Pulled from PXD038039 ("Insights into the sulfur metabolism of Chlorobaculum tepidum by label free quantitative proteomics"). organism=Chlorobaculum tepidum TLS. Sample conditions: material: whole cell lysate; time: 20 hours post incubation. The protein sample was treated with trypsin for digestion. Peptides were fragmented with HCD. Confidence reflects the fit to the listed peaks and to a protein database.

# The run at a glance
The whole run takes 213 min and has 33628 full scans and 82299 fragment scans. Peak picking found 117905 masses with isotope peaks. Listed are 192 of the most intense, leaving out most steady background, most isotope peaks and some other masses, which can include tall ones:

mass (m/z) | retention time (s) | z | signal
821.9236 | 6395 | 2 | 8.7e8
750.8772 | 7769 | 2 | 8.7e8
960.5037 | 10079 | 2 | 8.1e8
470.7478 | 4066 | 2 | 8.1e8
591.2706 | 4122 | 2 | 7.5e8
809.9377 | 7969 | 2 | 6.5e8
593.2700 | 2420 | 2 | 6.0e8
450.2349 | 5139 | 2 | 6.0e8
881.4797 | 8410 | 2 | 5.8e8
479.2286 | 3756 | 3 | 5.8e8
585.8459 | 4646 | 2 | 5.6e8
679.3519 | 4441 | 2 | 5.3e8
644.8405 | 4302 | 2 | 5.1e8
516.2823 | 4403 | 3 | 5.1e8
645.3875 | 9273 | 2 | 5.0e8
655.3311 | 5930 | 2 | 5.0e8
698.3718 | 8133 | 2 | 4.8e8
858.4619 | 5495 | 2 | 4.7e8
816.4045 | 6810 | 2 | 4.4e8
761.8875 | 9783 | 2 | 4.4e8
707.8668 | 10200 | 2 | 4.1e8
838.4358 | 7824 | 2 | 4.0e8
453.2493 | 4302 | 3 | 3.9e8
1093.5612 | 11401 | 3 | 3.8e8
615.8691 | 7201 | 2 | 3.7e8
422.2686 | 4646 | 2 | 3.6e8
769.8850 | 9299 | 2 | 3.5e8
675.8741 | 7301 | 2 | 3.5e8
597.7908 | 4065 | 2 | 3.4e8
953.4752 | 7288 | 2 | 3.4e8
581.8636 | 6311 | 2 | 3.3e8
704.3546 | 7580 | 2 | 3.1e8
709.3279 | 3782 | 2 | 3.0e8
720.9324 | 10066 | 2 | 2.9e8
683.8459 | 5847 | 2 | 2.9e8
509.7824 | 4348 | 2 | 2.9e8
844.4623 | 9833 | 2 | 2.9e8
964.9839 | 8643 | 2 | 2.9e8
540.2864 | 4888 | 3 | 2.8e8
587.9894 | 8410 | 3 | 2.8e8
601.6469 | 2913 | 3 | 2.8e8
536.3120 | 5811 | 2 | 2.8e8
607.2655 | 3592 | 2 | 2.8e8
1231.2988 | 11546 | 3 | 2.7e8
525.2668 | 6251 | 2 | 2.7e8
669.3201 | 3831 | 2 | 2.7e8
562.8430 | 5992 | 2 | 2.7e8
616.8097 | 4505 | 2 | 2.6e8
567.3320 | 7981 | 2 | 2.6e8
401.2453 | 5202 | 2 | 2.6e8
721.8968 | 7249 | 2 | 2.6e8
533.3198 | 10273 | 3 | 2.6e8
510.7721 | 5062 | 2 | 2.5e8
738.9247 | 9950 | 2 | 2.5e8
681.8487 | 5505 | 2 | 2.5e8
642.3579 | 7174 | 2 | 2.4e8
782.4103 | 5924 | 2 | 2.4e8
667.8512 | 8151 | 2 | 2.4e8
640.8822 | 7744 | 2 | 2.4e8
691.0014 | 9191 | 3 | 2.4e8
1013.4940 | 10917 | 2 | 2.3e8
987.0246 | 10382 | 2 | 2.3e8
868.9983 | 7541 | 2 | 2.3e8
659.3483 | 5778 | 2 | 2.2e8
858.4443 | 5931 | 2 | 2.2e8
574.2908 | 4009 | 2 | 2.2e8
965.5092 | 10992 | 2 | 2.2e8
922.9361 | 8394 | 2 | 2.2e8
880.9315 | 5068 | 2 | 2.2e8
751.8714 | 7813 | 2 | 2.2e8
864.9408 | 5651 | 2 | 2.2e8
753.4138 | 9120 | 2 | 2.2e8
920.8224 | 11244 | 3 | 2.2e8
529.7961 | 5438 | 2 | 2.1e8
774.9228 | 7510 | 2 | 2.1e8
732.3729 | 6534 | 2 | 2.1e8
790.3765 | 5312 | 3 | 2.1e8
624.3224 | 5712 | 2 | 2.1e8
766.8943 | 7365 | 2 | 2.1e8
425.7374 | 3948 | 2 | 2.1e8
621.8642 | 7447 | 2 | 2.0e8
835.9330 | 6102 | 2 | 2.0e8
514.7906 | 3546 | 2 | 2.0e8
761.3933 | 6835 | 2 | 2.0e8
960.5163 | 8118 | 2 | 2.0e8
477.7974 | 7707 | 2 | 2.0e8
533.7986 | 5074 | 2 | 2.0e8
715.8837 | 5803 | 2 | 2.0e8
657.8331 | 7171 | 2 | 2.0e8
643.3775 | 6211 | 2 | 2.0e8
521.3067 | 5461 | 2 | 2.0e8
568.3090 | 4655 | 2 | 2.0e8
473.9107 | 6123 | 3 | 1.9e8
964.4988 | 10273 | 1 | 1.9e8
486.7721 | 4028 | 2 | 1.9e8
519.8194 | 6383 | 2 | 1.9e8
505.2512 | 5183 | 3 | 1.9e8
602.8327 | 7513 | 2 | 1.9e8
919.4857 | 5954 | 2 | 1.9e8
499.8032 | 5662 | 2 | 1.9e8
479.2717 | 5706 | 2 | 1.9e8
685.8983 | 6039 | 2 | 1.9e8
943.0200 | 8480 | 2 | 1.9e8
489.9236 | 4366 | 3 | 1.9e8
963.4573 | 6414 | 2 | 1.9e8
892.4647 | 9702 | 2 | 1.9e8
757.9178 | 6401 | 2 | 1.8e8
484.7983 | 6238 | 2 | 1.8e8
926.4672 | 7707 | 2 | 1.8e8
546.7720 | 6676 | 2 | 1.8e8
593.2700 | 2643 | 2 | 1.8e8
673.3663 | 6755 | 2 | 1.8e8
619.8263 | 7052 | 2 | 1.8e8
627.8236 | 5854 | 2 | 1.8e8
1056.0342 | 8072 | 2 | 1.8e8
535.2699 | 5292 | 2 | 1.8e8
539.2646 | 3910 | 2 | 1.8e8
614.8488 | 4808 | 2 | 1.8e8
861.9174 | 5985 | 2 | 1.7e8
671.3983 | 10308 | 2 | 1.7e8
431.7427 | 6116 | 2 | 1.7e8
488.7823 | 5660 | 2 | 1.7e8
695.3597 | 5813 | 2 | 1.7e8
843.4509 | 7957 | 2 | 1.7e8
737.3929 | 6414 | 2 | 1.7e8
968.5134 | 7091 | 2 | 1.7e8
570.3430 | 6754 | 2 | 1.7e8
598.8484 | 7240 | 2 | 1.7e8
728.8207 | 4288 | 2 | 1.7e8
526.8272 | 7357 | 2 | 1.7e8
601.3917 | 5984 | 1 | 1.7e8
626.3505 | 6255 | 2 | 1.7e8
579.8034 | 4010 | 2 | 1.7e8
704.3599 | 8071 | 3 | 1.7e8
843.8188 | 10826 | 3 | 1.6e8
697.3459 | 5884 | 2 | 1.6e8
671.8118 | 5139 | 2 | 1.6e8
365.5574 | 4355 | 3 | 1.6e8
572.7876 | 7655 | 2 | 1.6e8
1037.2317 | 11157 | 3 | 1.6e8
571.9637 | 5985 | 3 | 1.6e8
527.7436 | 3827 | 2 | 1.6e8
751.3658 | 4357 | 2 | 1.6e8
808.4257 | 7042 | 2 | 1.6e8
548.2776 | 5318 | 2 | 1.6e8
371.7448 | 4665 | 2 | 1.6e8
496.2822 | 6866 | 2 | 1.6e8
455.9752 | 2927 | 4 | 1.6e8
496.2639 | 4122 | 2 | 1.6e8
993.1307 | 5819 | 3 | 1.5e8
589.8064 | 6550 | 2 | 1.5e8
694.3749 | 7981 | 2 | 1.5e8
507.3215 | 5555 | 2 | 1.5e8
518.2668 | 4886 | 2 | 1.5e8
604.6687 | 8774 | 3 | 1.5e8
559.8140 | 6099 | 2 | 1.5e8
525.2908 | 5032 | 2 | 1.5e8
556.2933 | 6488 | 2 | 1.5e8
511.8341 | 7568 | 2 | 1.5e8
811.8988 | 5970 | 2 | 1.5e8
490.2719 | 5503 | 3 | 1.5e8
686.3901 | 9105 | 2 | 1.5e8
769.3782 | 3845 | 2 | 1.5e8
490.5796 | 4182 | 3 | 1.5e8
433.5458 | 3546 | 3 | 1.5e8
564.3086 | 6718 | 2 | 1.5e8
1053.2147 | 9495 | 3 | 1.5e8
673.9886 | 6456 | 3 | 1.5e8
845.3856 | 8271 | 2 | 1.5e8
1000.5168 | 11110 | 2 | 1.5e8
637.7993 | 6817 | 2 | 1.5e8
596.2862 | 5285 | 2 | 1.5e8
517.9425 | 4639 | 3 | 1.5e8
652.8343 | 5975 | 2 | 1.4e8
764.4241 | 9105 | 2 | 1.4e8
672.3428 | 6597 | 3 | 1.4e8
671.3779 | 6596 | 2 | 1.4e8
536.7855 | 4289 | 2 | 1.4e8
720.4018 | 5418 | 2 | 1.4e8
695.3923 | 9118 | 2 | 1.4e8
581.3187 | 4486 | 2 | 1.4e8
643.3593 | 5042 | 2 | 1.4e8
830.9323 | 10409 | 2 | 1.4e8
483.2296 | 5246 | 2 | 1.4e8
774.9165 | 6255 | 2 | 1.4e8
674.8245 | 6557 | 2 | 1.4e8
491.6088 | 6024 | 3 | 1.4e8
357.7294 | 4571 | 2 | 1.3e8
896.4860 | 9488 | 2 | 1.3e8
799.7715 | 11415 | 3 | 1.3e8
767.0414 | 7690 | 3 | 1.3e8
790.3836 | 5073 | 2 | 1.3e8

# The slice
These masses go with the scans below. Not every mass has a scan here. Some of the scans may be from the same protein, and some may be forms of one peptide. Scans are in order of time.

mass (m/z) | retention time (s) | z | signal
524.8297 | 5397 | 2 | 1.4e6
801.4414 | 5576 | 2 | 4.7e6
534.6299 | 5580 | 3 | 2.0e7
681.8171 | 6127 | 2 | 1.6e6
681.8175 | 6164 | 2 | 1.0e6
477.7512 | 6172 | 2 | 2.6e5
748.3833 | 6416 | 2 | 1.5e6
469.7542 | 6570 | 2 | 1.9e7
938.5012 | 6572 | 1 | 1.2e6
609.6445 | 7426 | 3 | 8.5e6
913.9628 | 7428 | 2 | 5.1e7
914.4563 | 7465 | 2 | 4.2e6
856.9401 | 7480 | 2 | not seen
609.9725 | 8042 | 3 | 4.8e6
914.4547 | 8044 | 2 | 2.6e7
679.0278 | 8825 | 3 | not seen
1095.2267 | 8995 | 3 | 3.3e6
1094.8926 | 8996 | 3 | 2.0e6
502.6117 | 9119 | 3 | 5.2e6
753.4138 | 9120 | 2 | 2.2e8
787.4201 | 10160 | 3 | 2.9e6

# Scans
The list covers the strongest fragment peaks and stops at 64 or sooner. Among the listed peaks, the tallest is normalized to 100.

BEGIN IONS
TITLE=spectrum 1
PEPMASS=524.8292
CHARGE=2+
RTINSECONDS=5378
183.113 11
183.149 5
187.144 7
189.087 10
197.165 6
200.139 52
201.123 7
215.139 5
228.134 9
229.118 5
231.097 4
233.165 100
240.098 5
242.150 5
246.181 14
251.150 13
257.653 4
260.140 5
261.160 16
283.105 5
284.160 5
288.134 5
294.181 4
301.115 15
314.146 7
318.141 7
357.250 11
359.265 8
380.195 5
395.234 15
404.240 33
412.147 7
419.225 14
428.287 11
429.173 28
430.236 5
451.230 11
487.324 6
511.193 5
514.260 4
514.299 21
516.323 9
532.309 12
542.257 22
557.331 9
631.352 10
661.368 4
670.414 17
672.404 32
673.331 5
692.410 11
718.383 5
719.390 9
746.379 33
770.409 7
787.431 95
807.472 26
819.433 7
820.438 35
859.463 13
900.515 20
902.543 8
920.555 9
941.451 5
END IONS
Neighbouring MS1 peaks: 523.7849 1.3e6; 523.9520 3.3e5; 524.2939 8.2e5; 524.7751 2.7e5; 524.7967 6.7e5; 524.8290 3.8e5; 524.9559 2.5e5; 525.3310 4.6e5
Matches:
  KIHLEAPIK (almost certain)
From: Large ribosomal subunit protein bL9 (rplI, Q8KAM4)
Identified fragments:
357.250 → y3
395.234 → b7²⁺
404.240 → y7²⁺
428.287 → y4
557.331 → y5
670.414 → y6
692.410 → b6
807.472 → y7
902.543 → b8
920.555 → y8
Probably co-isolated: FLDGQQIVK, 2+, precursor 524.30. Ions: y2 246.181, b2 261.160, y3 359.265, y4 487.324, y6 672.404, y7 787.431, y8 900.515

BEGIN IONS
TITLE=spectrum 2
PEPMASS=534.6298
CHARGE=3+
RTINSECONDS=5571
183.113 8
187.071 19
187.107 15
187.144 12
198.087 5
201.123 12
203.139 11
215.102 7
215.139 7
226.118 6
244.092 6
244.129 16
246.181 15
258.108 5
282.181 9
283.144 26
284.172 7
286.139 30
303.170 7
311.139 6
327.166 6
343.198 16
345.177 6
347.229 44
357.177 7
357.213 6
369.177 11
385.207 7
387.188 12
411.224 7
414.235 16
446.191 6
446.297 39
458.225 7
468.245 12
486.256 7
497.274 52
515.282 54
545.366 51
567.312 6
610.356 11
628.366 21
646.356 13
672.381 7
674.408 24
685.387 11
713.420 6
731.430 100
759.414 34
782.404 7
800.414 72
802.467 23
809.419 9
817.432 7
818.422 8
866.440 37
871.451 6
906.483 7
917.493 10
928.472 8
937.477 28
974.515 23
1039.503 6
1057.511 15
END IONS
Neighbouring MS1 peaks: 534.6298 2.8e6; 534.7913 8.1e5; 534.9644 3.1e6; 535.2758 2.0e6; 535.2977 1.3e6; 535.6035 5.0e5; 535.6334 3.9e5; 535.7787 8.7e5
Matches:
  KDVATLGDAGEVVTVK (almost certain)
From: Large ribosomal subunit protein bL9 (rplI, Q8KAM4)
Identified fragments:
183.113 → internal VT-H2O
187.071 → internal DA
187.107 → internal DV-CO
201.123 → internal VT
215.102 → internal DV
215.139 → y4-NH3²⁺
226.118 → b2-H2O
244.092 → internal GDA
244.129 → b2
246.181 → y2
258.108 → internal AGE
286.139 → internal DVA
343.198 → b3
347.229 → y3
357.177 → internal LGDA
357.213 → y7-H2O²⁺
385.207 → internal GEVV
387.188 → internal DVAT
414.235 → b4
446.297 → y4
497.274 → b5-H2O
515.282 → b5
545.366 → y5
610.356 → b6-H2O
628.366 → b6
674.408 → y6
685.387 → b7
713.420 → y7-H2O
731.430 → y7
782.404 → b8-H2O
800.414 → b8
802.467 → y8
871.451 → b9
917.493 → y9
928.472 → b10
974.515 → y10
1039.503 → b11-H2O
1057.511 → b11

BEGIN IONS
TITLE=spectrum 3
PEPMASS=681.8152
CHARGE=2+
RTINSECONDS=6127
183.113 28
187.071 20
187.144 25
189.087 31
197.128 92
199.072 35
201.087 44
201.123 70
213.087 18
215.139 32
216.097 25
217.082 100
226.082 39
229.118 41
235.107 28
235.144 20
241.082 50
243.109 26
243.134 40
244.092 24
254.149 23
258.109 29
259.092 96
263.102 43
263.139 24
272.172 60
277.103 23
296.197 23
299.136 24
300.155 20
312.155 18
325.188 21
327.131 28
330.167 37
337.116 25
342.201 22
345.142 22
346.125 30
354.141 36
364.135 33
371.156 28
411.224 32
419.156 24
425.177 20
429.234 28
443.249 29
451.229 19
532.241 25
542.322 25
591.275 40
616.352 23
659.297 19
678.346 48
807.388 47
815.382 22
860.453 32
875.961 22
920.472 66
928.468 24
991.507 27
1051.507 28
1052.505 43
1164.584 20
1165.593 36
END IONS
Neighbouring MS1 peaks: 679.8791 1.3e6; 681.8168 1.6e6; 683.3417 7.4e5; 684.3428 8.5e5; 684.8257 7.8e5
Matches:
  LSIEVEAEGASEE (almost certain)
From: Large ribosomal subunit protein bL9 (rplI, Q8KAM4)
Identified fragments:
183.113 → b2-H2O
201.123 → b2
259.092 → y2-H2O
277.103 → y2
296.197 → b3-H2O
346.125 → y3-H2O
364.135 → y3
443.249 → b4
542.322 → b5
928.468 → b9

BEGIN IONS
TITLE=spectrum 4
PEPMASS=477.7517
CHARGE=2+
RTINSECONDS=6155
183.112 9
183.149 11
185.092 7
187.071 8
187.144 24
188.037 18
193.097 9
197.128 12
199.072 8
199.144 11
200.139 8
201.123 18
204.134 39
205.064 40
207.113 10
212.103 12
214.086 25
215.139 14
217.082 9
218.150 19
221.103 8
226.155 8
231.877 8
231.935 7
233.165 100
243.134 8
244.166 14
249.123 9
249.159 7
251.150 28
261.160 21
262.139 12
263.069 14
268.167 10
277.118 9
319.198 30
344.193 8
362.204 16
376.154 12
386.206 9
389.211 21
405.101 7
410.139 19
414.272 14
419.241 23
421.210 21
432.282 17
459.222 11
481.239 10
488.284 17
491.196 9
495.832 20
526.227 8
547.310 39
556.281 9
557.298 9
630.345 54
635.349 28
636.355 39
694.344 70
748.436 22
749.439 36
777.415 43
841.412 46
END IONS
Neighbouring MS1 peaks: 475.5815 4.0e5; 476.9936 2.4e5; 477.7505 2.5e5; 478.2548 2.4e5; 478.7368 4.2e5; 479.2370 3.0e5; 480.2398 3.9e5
Matches:
  LFM[Oxidation]DITAK (almost certain)
From: Large ribosomal subunit protein bL9 (rplI, Q8KAM4)
Identified fragments:
200.139 → y2-H2O
201.123 → y2-NH3
218.150 → y2
233.165 → a2
261.160 → b2
319.198 → y3
376.154 → internal M[Oxidation]DI
389.211 → y7-CH4SO²⁺
410.139 → internal FM[Oxidation]D
414.272 → y4-H2O
421.210 → y7²⁺
432.282 → y4
459.222 → b4-CH4SO
547.310 → y5
630.345 → y6-CH4SO
694.344 → y6
777.415 → y7-CH4SO
841.412 → y7

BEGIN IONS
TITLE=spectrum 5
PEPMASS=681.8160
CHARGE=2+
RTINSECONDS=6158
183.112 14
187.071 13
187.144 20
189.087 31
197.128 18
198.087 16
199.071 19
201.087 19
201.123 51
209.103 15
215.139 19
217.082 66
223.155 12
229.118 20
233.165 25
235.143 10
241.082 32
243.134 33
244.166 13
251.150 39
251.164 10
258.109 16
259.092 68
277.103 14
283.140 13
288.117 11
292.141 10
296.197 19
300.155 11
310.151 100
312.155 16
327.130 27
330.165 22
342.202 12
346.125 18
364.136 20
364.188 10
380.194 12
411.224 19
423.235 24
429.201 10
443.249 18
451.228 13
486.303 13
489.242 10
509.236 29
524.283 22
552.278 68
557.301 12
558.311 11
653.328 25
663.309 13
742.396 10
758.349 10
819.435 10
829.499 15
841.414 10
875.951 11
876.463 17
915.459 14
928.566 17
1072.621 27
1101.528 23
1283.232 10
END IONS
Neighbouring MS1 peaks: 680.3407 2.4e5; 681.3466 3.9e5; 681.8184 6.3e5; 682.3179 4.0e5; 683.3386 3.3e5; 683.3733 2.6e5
The same precursor as scan 3. Shared peaks include scan 3's b2, b4, y2 and y3.
Matches:
  LSIEVEAEGASEE (highly likely)
From: Large ribosomal subunit protein bL9 (rplI, Q8KAM4)
Identified fragments:
183.112 → b2-H2O
201.123 → b2
259.092 → y2-H2O
277.103 → y2
296.197 → b3-H2O
346.125 → y3-H2O
364.136 → y3
443.249 → b4
742.396 → b7

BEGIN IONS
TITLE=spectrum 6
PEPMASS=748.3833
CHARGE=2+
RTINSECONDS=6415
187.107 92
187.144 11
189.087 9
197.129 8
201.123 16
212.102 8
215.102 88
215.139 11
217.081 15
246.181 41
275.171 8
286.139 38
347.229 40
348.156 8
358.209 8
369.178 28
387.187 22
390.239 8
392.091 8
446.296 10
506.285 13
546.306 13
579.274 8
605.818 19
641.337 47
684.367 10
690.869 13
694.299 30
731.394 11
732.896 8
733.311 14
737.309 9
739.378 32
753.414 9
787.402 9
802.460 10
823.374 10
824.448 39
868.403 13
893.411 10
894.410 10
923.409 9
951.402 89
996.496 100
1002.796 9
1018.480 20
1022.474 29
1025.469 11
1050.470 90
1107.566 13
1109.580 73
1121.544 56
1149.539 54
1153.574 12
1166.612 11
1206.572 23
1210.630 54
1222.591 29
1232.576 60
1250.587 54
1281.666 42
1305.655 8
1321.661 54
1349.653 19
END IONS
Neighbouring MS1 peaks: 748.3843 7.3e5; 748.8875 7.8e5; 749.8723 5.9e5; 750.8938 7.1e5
Against scan 2, this peptide measures about 106.12 Da lighter. The peaks in common include scan 2's y2, y3 and y4. Moved by the same mass: that scan's b11 to 951.402 (b10 here).
Matches:
  DVATLGDAGEVVTVK plus a sodium ion in place of a proton (+21.982 Da), site not determined (highly likely)
From: Large ribosomal subunit protein bL9 (rplI, Q8KAM4)
Identified fragments:
187.107 → a2
187.144 → internal TL-CO
197.129 → internal TL-H2O
201.123 → internal VT
215.102 → b2
215.139 → internal TL
246.181 → y2
286.139 → b3
347.229 → y3
369.178 → b4-H2O
387.187 → b4
446.296 → y4
605.818 → y12²⁺
641.337 → y13²⁺
690.869 → y14²⁺
739.378 → precursor-H2O²⁺
753.414 → y7
824.448 → y8
923.409 → a10
951.402 → b10
996.496 → y10
1022.474 → a11
1050.470 → b11
1109.580 → y11
1121.544 → a12
1149.539 → b12
1210.630 → y12
1222.591 → a13
1232.576 → b13-H2O
1250.587 → b13
1281.666 → y13
1321.661 → a14
1349.653 → b14

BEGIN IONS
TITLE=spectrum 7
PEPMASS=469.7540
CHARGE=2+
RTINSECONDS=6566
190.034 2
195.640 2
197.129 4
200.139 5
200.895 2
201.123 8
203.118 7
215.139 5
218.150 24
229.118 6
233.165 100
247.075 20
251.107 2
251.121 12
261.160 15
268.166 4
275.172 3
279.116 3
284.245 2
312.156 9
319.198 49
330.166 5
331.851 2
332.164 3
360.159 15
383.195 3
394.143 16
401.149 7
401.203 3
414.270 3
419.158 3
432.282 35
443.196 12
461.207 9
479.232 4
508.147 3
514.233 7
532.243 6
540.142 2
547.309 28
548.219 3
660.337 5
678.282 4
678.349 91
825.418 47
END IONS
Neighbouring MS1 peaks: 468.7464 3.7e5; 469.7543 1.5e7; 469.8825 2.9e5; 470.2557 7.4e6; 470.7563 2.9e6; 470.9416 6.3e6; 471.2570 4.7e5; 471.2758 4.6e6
Relative to scan 4, this peptide measures about 16.00 Da lighter. Recurring here: scan 4's b2, y2, y3, y4 and y5. Shifted by that mass: scan 4's y6 to 678.349, y7 to 825.418.
Matches:
  LFMDITAK (almost certain)
From: Large ribosomal subunit protein bL9 (rplI, Q8KAM4)
Identified fragments:
197.129 → internal IT-H2O
200.139 → y2-H2O
201.123 → y2-NH3
215.139 → internal IT
218.150 → y2
229.118 → internal DI
233.165 → a2
247.075 → internal MD
251.121 → internal FM-CO
261.160 → b2
279.116 → internal FM
312.156 → internal DIT-H2O
319.198 → y3
330.166 → internal DIT
360.159 → internal MDI
394.143 → internal FMD
401.203 → internal DITA
414.270 → y4-H2O
432.282 → y4
461.207 → internal MDIT
547.309 → y5
660.337 → y6-H2O
678.349 → y6
825.418 → y7

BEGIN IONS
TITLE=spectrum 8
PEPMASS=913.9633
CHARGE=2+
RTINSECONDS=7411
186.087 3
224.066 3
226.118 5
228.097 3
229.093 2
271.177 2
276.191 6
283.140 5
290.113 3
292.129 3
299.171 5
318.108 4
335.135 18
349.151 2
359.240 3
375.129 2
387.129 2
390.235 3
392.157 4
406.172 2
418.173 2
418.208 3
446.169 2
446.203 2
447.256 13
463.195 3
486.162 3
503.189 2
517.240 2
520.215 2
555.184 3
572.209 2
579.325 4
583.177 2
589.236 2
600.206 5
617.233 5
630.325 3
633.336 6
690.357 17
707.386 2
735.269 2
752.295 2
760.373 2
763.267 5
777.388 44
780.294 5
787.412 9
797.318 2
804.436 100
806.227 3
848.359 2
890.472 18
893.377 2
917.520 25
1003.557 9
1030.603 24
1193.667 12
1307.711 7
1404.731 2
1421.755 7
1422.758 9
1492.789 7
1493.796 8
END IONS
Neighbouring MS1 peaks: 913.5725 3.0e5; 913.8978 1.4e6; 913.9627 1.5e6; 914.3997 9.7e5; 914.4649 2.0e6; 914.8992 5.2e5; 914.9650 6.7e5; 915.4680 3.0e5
Matches:
  NGYANNYLIPQGYAIR (almost certain)
From: Large ribosomal subunit protein bL9 (rplI, Q8KAM4)
Identified fragments:
186.087 → internal AN
226.118 → internal PQ
229.093 → internal NN
271.177 → y2-NH3
283.140 → internal PQG
292.129 → internal GYA
318.108 → b3-NH3
335.135 → b3
349.151 → internal YAN
359.240 → y3
390.235 → internal YLI
392.157 → internal NNY
406.172 → b4
446.203 → internal PQGY
463.195 → internal YANN
503.189 → b5-NH3
517.240 → internal PQGYA
520.215 → b5
579.325 → y5
617.233 → b6-NH3
630.325 → internal PQGYAI
690.357 → y6-NH3
707.386 → y6
780.294 → b7-NH3
787.412 → y7-NH3
797.318 → b7
804.436 → y7
893.377 → b8-NH3
917.520 → y8
1030.603 → y9
1193.667 → y10
1307.711 → y11
1404.731 → y12-NH3
1421.755 → y12
1422.758 → y12 13C
1492.789 → y13
1493.796 → y13 13C

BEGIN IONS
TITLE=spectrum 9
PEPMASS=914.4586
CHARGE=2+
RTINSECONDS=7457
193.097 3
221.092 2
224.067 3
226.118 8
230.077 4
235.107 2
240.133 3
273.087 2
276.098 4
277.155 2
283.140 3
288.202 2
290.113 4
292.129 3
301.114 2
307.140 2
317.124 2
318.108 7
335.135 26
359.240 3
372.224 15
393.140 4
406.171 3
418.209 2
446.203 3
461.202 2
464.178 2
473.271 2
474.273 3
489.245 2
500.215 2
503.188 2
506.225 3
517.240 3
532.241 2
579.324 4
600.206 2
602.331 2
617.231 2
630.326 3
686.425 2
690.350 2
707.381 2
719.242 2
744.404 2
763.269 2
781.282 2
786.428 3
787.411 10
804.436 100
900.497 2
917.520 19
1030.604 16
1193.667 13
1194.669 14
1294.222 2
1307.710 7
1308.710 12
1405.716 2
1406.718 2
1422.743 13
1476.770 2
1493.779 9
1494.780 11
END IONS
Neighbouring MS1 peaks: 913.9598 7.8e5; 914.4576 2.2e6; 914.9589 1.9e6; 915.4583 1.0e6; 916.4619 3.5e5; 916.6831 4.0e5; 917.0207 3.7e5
Against scan 8, the neutral mass is about 0.99 Da heavier. The peaks in common include that scan's y3, y5, y6, y7, y8, y9, y10 and y11. Moved by the same mass: scan 8's y12 to 1422.743, y13 to 1493.779.
Matches:
  NGYAN[Deamidated]NYLIPQGYAIR (more likely than not)
  NGYANN[Deamidated]YLIPQGYAIR (less likely)
Too few site-determining ions to place the modification firmly.
From: Large ribosomal subunit protein bL9 (rplI, Q8KAM4)
Identified fragments, assuming the first:
193.097 → internal GY-CO
221.092 → internal GY
226.118 → internal PQ
230.077 → internal N[Deamidated]N
235.107 → internal YA
277.155 → internal YL
283.140 → internal PQG
288.202 → y2
292.129 → internal GYA
301.114 → internal AN[Deamidated]N
307.140 → a3
317.124 → b3-H2O
318.108 → b3-NH3
335.135 → b3
359.240 → y3
393.140 → internal N[Deamidated]NY
406.171 → b4
446.203 → internal PQGY
464.178 → internal YAN[Deamidated]N
503.188 → b5-H2O
506.225 → internal N[Deamidated]NYL
517.240 → internal PQGYA
579.324 → y5
617.231 → b6-H2O
630.326 → internal PQGYAI
690.350 → y6-NH3
707.381 → y6
781.282 → b7-NH3
787.411 → y7-NH3
804.436 → y7
900.497 → y8-NH3
917.520 → y8
1030.604 → y9
1193.667 → y10
1194.669 → y10 13C
1307.710 → y11
1405.716 → y12-NH3
1406.718 → y12-NH3 13C
1422.743 → y12
1493.779 → y13
1494.780 → y13 13C

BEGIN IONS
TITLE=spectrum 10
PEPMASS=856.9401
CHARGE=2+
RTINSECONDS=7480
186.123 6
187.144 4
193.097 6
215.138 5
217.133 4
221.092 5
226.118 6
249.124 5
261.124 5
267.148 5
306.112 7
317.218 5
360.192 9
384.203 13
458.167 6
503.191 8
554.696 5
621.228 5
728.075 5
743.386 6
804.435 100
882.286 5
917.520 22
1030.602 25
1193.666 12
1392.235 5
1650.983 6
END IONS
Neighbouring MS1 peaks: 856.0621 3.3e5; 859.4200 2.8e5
Relative to scan 8, the neutral mass is about 114.05 Da lighter. Shared peaks include that scan's y7, y8, y9 and y10. Moved by the same mass: that scan's b3 to 221.092 (b2 here).
Matches:
  GYANNYLIPQGYAIR (highly likely)
From: Large ribosomal subunit protein bL9 (rplI, Q8KAM4)
Identified fragments:
193.097 → a2
221.092 → b2
226.118 → internal PQ
503.191 → b5-NH3
804.435 → y7
917.520 → y8
1030.602 → y9
1193.666 → y10

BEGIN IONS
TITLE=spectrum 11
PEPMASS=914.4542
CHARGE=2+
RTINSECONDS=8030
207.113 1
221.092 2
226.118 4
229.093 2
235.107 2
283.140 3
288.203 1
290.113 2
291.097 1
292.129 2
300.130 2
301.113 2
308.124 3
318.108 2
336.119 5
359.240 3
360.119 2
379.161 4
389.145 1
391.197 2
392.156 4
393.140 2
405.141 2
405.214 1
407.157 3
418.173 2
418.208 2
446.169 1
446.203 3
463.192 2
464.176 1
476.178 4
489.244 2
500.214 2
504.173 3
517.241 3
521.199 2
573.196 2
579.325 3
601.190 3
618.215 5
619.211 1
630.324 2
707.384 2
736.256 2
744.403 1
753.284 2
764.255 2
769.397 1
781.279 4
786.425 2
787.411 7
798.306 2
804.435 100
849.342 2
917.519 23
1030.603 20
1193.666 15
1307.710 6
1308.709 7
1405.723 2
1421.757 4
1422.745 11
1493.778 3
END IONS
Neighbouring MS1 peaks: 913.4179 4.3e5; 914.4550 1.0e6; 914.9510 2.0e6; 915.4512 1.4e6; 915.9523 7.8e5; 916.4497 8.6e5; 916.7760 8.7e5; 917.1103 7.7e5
Compared with scan 8, this peptide measures about 0.98 Da heavier. The peaks in common include scan 8's y5, y6, y7, y8, y9, y10, y11 and y12. Shifted by that mass: that scan's b3 to 336.119, b4 to 407.157, b5 to 521.199, b7 to 798.306.
Matches:
  N[Deamidated]GYANNYLIPQGYAIR (almost certain)
From: Large ribosomal subunit protein bL9 (rplI, Q8KAM4)
Identified fragments:
207.113 → internal YA-CO
221.092 → internal GY
226.118 → internal PQ
229.093 → internal NN
235.107 → internal YA
283.140 → internal PQG
288.203 → y2
292.129 → internal GYA
300.130 → internal ANN
308.124 → a3
318.108 → b3-H2O
336.119 → b3
359.240 → y3
379.161 → a4
389.145 → b4-H2O
391.197 → internal NYL
392.156 → internal NNY
405.214 → internal GYAI
407.157 → b4
446.203 → internal PQGY
463.192 → internal YANN
504.173 → b5-NH3
517.241 → internal PQGYA
521.199 → b5
579.325 → y5
618.215 → b6-NH3
630.324 → internal PQGYAI
707.384 → y6
781.279 → b7-NH3
787.411 → y7-NH3
798.306 → b7
804.435 → y7
917.519 → y8
1030.603 → y9
1193.666 → y10
1307.710 → y11
1308.709 → y11 13C
1421.757 → y12

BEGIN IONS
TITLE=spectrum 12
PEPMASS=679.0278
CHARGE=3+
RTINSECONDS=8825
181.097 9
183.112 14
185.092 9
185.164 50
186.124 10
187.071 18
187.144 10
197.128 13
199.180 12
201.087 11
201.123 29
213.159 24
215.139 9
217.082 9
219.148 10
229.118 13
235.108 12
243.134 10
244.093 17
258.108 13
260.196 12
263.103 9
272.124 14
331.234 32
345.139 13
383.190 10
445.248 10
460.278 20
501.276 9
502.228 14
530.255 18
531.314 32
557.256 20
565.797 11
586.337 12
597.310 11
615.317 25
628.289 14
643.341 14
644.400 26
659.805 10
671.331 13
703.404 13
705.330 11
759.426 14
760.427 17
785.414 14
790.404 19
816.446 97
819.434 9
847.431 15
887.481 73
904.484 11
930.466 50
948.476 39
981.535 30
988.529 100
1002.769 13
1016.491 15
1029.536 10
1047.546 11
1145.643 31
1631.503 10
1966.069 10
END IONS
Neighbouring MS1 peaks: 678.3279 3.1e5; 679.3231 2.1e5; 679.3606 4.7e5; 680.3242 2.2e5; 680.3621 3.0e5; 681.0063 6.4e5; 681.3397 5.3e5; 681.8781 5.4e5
Matches:
  AGESGKLFGTVTAGDIAEALK (almost certain)
From: Large ribosomal subunit protein bL9 (rplI, Q8KAM4)
Identified fragments:
183.112 → internal TV-H2O
186.124 → internal GK
187.071 → internal GE
201.087 → internal AE
201.123 → internal TV
217.082 → internal ES
229.118 → internal DI
244.093 → internal AGD
258.108 → b3
260.196 → y2
272.124 → internal AEA
331.234 → y3
345.139 → b4
460.278 → y4
530.255 → b6
531.314 → y5
565.797 → b12-H2O²⁺
643.341 → b7
644.400 → y6
759.426 → y7
790.404 → b8
816.446 → y8
819.434 → a9
847.431 → b9
887.481 → y9
930.466 → b10-H2O
948.476 → b10
988.529 → y10
1029.536 → b11-H2O
1047.546 → b11

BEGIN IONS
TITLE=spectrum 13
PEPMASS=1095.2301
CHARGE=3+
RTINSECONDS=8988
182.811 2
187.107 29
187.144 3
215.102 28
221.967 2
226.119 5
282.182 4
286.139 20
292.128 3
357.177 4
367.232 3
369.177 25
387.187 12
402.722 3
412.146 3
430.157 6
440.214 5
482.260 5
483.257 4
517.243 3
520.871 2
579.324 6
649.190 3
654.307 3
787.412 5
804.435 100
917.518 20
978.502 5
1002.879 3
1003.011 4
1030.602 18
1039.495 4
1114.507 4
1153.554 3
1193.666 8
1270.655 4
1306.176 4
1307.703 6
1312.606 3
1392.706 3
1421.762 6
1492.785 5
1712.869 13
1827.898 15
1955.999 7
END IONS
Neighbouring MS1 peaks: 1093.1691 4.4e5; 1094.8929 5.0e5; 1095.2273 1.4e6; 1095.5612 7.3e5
Matches:
  DVATLGDAGEVVTVKN[Deamidated]GYANNYLIPQGYAIR picked at isotope +1 (highly likely)
From: Large ribosomal subunit protein bL9 (rplI, Q8KAM4)
Identified fragments:
187.107 → a2
215.102 → b2
226.119 → internal PQ
286.139 → b3
292.128 → internal GYA
357.177 → internal LGDA
369.177 → b4-H2O
387.187 → b4
402.722 → y7²⁺
482.260 → b5-H2O
517.243 → internal PQGYA
579.324 → y5
654.307 → b7-H2O
787.412 → y7-NH3
804.435 → y7
917.518 → y8
978.502 → y17²⁺
1030.602 → y9
1193.666 → y10
1270.655 → y23²⁺
1306.176 → y24²⁺
1307.703 → y11
1421.762 → y12
1492.785 → y13
1712.869 → y15
1827.898 → y16
1955.999 → y17

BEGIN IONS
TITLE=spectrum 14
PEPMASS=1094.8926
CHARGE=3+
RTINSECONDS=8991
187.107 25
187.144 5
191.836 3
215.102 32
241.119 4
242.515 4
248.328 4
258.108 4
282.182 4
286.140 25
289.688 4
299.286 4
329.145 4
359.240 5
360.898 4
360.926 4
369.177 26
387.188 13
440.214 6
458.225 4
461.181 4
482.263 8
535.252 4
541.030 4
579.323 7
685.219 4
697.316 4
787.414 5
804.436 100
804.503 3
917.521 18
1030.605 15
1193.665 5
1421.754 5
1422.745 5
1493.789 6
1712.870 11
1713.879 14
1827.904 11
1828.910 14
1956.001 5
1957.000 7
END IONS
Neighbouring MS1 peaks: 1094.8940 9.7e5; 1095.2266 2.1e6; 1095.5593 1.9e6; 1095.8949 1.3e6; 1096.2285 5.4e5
Relative to scan 11, the neutral mass is about 1454.76 Da heavier. The peaks in common include scan 11's y3, y5, y7, y8, y9, y10 and y12.
Matches:
  DVATLGDAGEVVTVKN[Deamidated]GYANNYLIPQGYAIR (about even)
  DVATLGDAGEVVTVKNGYAN[Deamidated]NYLIPQGYAIR (less likely)
  DVATLGDAGEVVTVKNGYANN[Deamidated]YLIPQGYAIR (less likely)
Too few site-determining ions to place the modification firmly.
From: Large ribosomal subunit protein bL9 (rplI, Q8KAM4)
Identified fragments, assuming the first:
187.107 → a2
215.102 → b2
258.108 → internal AGE
286.140 → b3
359.240 → y3
369.177 → b4-H2O
387.188 → b4
482.263 → b5-H2O
579.323 → y5
787.414 → y7-NH3
804.436 → y7
917.521 → y8
1030.605 → y9
1193.665 → y10
1421.754 → y12
1422.745 → y12 13C
1712.870 → y15
1713.879 → y15 13C
1827.904 → y16
1828.910 → y16 13C
1956.001 → y17
1957.000 → y17 13C

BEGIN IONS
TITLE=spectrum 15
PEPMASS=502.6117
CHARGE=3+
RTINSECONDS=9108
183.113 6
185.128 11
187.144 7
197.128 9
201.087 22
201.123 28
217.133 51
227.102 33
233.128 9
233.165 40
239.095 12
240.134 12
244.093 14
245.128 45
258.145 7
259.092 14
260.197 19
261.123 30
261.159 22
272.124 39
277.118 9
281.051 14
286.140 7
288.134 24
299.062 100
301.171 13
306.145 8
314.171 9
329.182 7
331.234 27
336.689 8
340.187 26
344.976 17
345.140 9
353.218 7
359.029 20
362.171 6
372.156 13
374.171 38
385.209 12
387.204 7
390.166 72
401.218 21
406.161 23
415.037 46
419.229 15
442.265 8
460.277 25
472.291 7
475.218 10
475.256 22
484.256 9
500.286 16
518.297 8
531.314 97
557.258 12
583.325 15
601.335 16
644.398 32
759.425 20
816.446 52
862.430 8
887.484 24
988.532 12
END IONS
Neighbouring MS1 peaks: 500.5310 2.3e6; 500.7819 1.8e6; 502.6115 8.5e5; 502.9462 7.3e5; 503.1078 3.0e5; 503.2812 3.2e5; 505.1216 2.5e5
Relative to scan 12, this peptide measures about 529.25 Da lighter. Shared peaks include that scan's y3, y4, y5, y6, y7, y8, y9 and y10. Shifted by that mass: that scan's b8 to 261.159 (b2 here), b10 to 419.229 (b4 here), b11 to 518.297 (b5 here).
Matches:
  LFGTVTAGDIAEALK (almost certain)
From: Large ribosomal subunit protein bL9 (rplI, Q8KAM4)
Identified fragments:
233.165 → a2
240.134 → internal GTV-H2O
244.093 → internal AGD
258.145 → internal GTV
260.197 → y2
261.159 → b2
272.124 → internal AEA
286.140 → internal GDI
288.134 → internal FGT-H2O
306.145 → internal FGT
314.171 → internal IAE
329.182 → internal VTAG
331.234 → y3
345.140 → internal TAGD
385.209 → internal IAEA
401.218 → b4-H2O
419.229 → b4
442.265 → y4-H2O
460.277 → y4
500.286 → b5-H2O
518.297 → b5
531.314 → y5
601.335 → b6-H2O
644.398 → y6
759.425 → y7
816.446 → y8
862.430 → b9
887.484 → y9
988.532 → y10

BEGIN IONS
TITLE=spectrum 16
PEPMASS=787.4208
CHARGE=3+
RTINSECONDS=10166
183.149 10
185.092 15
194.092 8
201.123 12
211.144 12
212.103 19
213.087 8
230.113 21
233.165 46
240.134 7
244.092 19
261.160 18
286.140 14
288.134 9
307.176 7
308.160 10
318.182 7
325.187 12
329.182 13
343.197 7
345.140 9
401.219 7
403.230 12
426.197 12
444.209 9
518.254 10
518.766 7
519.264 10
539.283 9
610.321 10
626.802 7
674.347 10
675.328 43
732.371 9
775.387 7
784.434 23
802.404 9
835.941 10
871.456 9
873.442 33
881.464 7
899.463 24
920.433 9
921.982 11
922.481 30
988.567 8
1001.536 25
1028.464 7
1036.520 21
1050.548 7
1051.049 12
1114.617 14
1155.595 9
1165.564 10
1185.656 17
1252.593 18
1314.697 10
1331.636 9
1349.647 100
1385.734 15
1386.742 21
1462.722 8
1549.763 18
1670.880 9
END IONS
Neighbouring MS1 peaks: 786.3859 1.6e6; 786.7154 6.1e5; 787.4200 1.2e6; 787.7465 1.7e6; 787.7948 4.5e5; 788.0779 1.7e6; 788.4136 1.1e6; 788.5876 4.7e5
Against scan 15, this peptide measures about 854.43 Da heavier. Shared peaks include scan 15's b2. Shifted by that mass: scan 15's y2 to 1114.617 (y10 here), y3 to 1185.656 (y11 here), y4 to 1314.697 (y12 here), y5 to 1385.734 (y13 here), y8 to 1670.880 (y16 here).
Matches:
  LFGTVTAGDIAEALKAQGVDIDR (almost certain)
From: Large ribosomal subunit protein bL9 (rplI, Q8KAM4)
Identified fragments:
212.103 → internal TAG-H2O
230.113 → internal TAG
233.165 → a2
244.092 → internal AGD
261.160 → b2
286.140 → internal GDI
318.182 → b3
329.182 → internal VTAG
345.140 → internal TAGD
401.219 → b4-H2O
403.230 → y3
518.254 → y4
674.347 → y6
802.404 → y7
835.941 → y16²⁺
871.456 → y17²⁺
873.442 → y8
921.982 → y18²⁺
1001.536 → y9
1050.548 → y21²⁺
1051.049 → y21²⁺ 13C
1114.617 → y10
1185.656 → y11
1314.697 → y12
1385.734 → y13
1386.742 → y13 13C
1670.880 → y16

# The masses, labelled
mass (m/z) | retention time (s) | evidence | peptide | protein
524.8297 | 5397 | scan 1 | KIHLEAPIK | rplI
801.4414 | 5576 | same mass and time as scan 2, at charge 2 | KDVATLGDAGEVVTVK | rplI
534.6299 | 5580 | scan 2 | KDVATLGDAGEVVTVK | rplI
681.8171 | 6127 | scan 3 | LSIEVEAEGASEE | rplI
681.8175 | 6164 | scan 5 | LSIEVEAEGASEE | rplI
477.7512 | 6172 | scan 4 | LFM[Oxidation]DITAK | rplI
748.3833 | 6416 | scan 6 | DVATLGDAGEVVTVK, carrying a sodium ion in place of a proton (+21.982 Da) at an undetermined site | rplI
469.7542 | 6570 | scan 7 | LFMDITAK | rplI
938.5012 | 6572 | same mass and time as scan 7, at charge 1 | LFMDITAK | rplI
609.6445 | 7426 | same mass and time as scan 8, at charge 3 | NGYANNYLIPQGYAIR | rplI
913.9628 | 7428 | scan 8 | NGYANNYLIPQGYAIR | rplI
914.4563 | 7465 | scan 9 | NGYAN[Deamidated]NYLIPQGYAIR (site uncertain) | rplI
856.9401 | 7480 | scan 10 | GYANNYLIPQGYAIR | rplI
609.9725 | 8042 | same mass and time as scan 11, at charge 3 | N[Deamidated]GYANNYLIPQGYAIR | rplI
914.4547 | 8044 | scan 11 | N[Deamidated]GYANNYLIPQGYAIR | rplI
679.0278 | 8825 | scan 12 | AGESGKLFGTVTAGDIAEALK | rplI
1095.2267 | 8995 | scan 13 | DVATLGDAGEVVTVKN[Deamidated]GYANNYLIPQGYAIR picked at isotope +1 | rplI
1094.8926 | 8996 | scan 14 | DVATLGDAGEVVTVKN[Deamidated]GYANNYLIPQGYAIR (site uncertain) | rplI
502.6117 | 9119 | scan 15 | LFGTVTAGDIAEALK | rplI
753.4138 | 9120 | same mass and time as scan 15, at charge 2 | LFGTVTAGDIAEALK | rplI
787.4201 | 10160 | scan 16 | LFGTVTAGDIAEALKAQGVDIDR | rplI

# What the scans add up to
- Scans 1, 2, 3, 4, 5, 6, 7, 8, 9, 10, 11, 12, 13, 14, 15 and 16: 11 peptides of Large ribosomal subunit protein bL9 (rplI, Q8KAM4). These scans cover residues 7-38, 83-111, 113-121 and 132-152 of its 152 residues.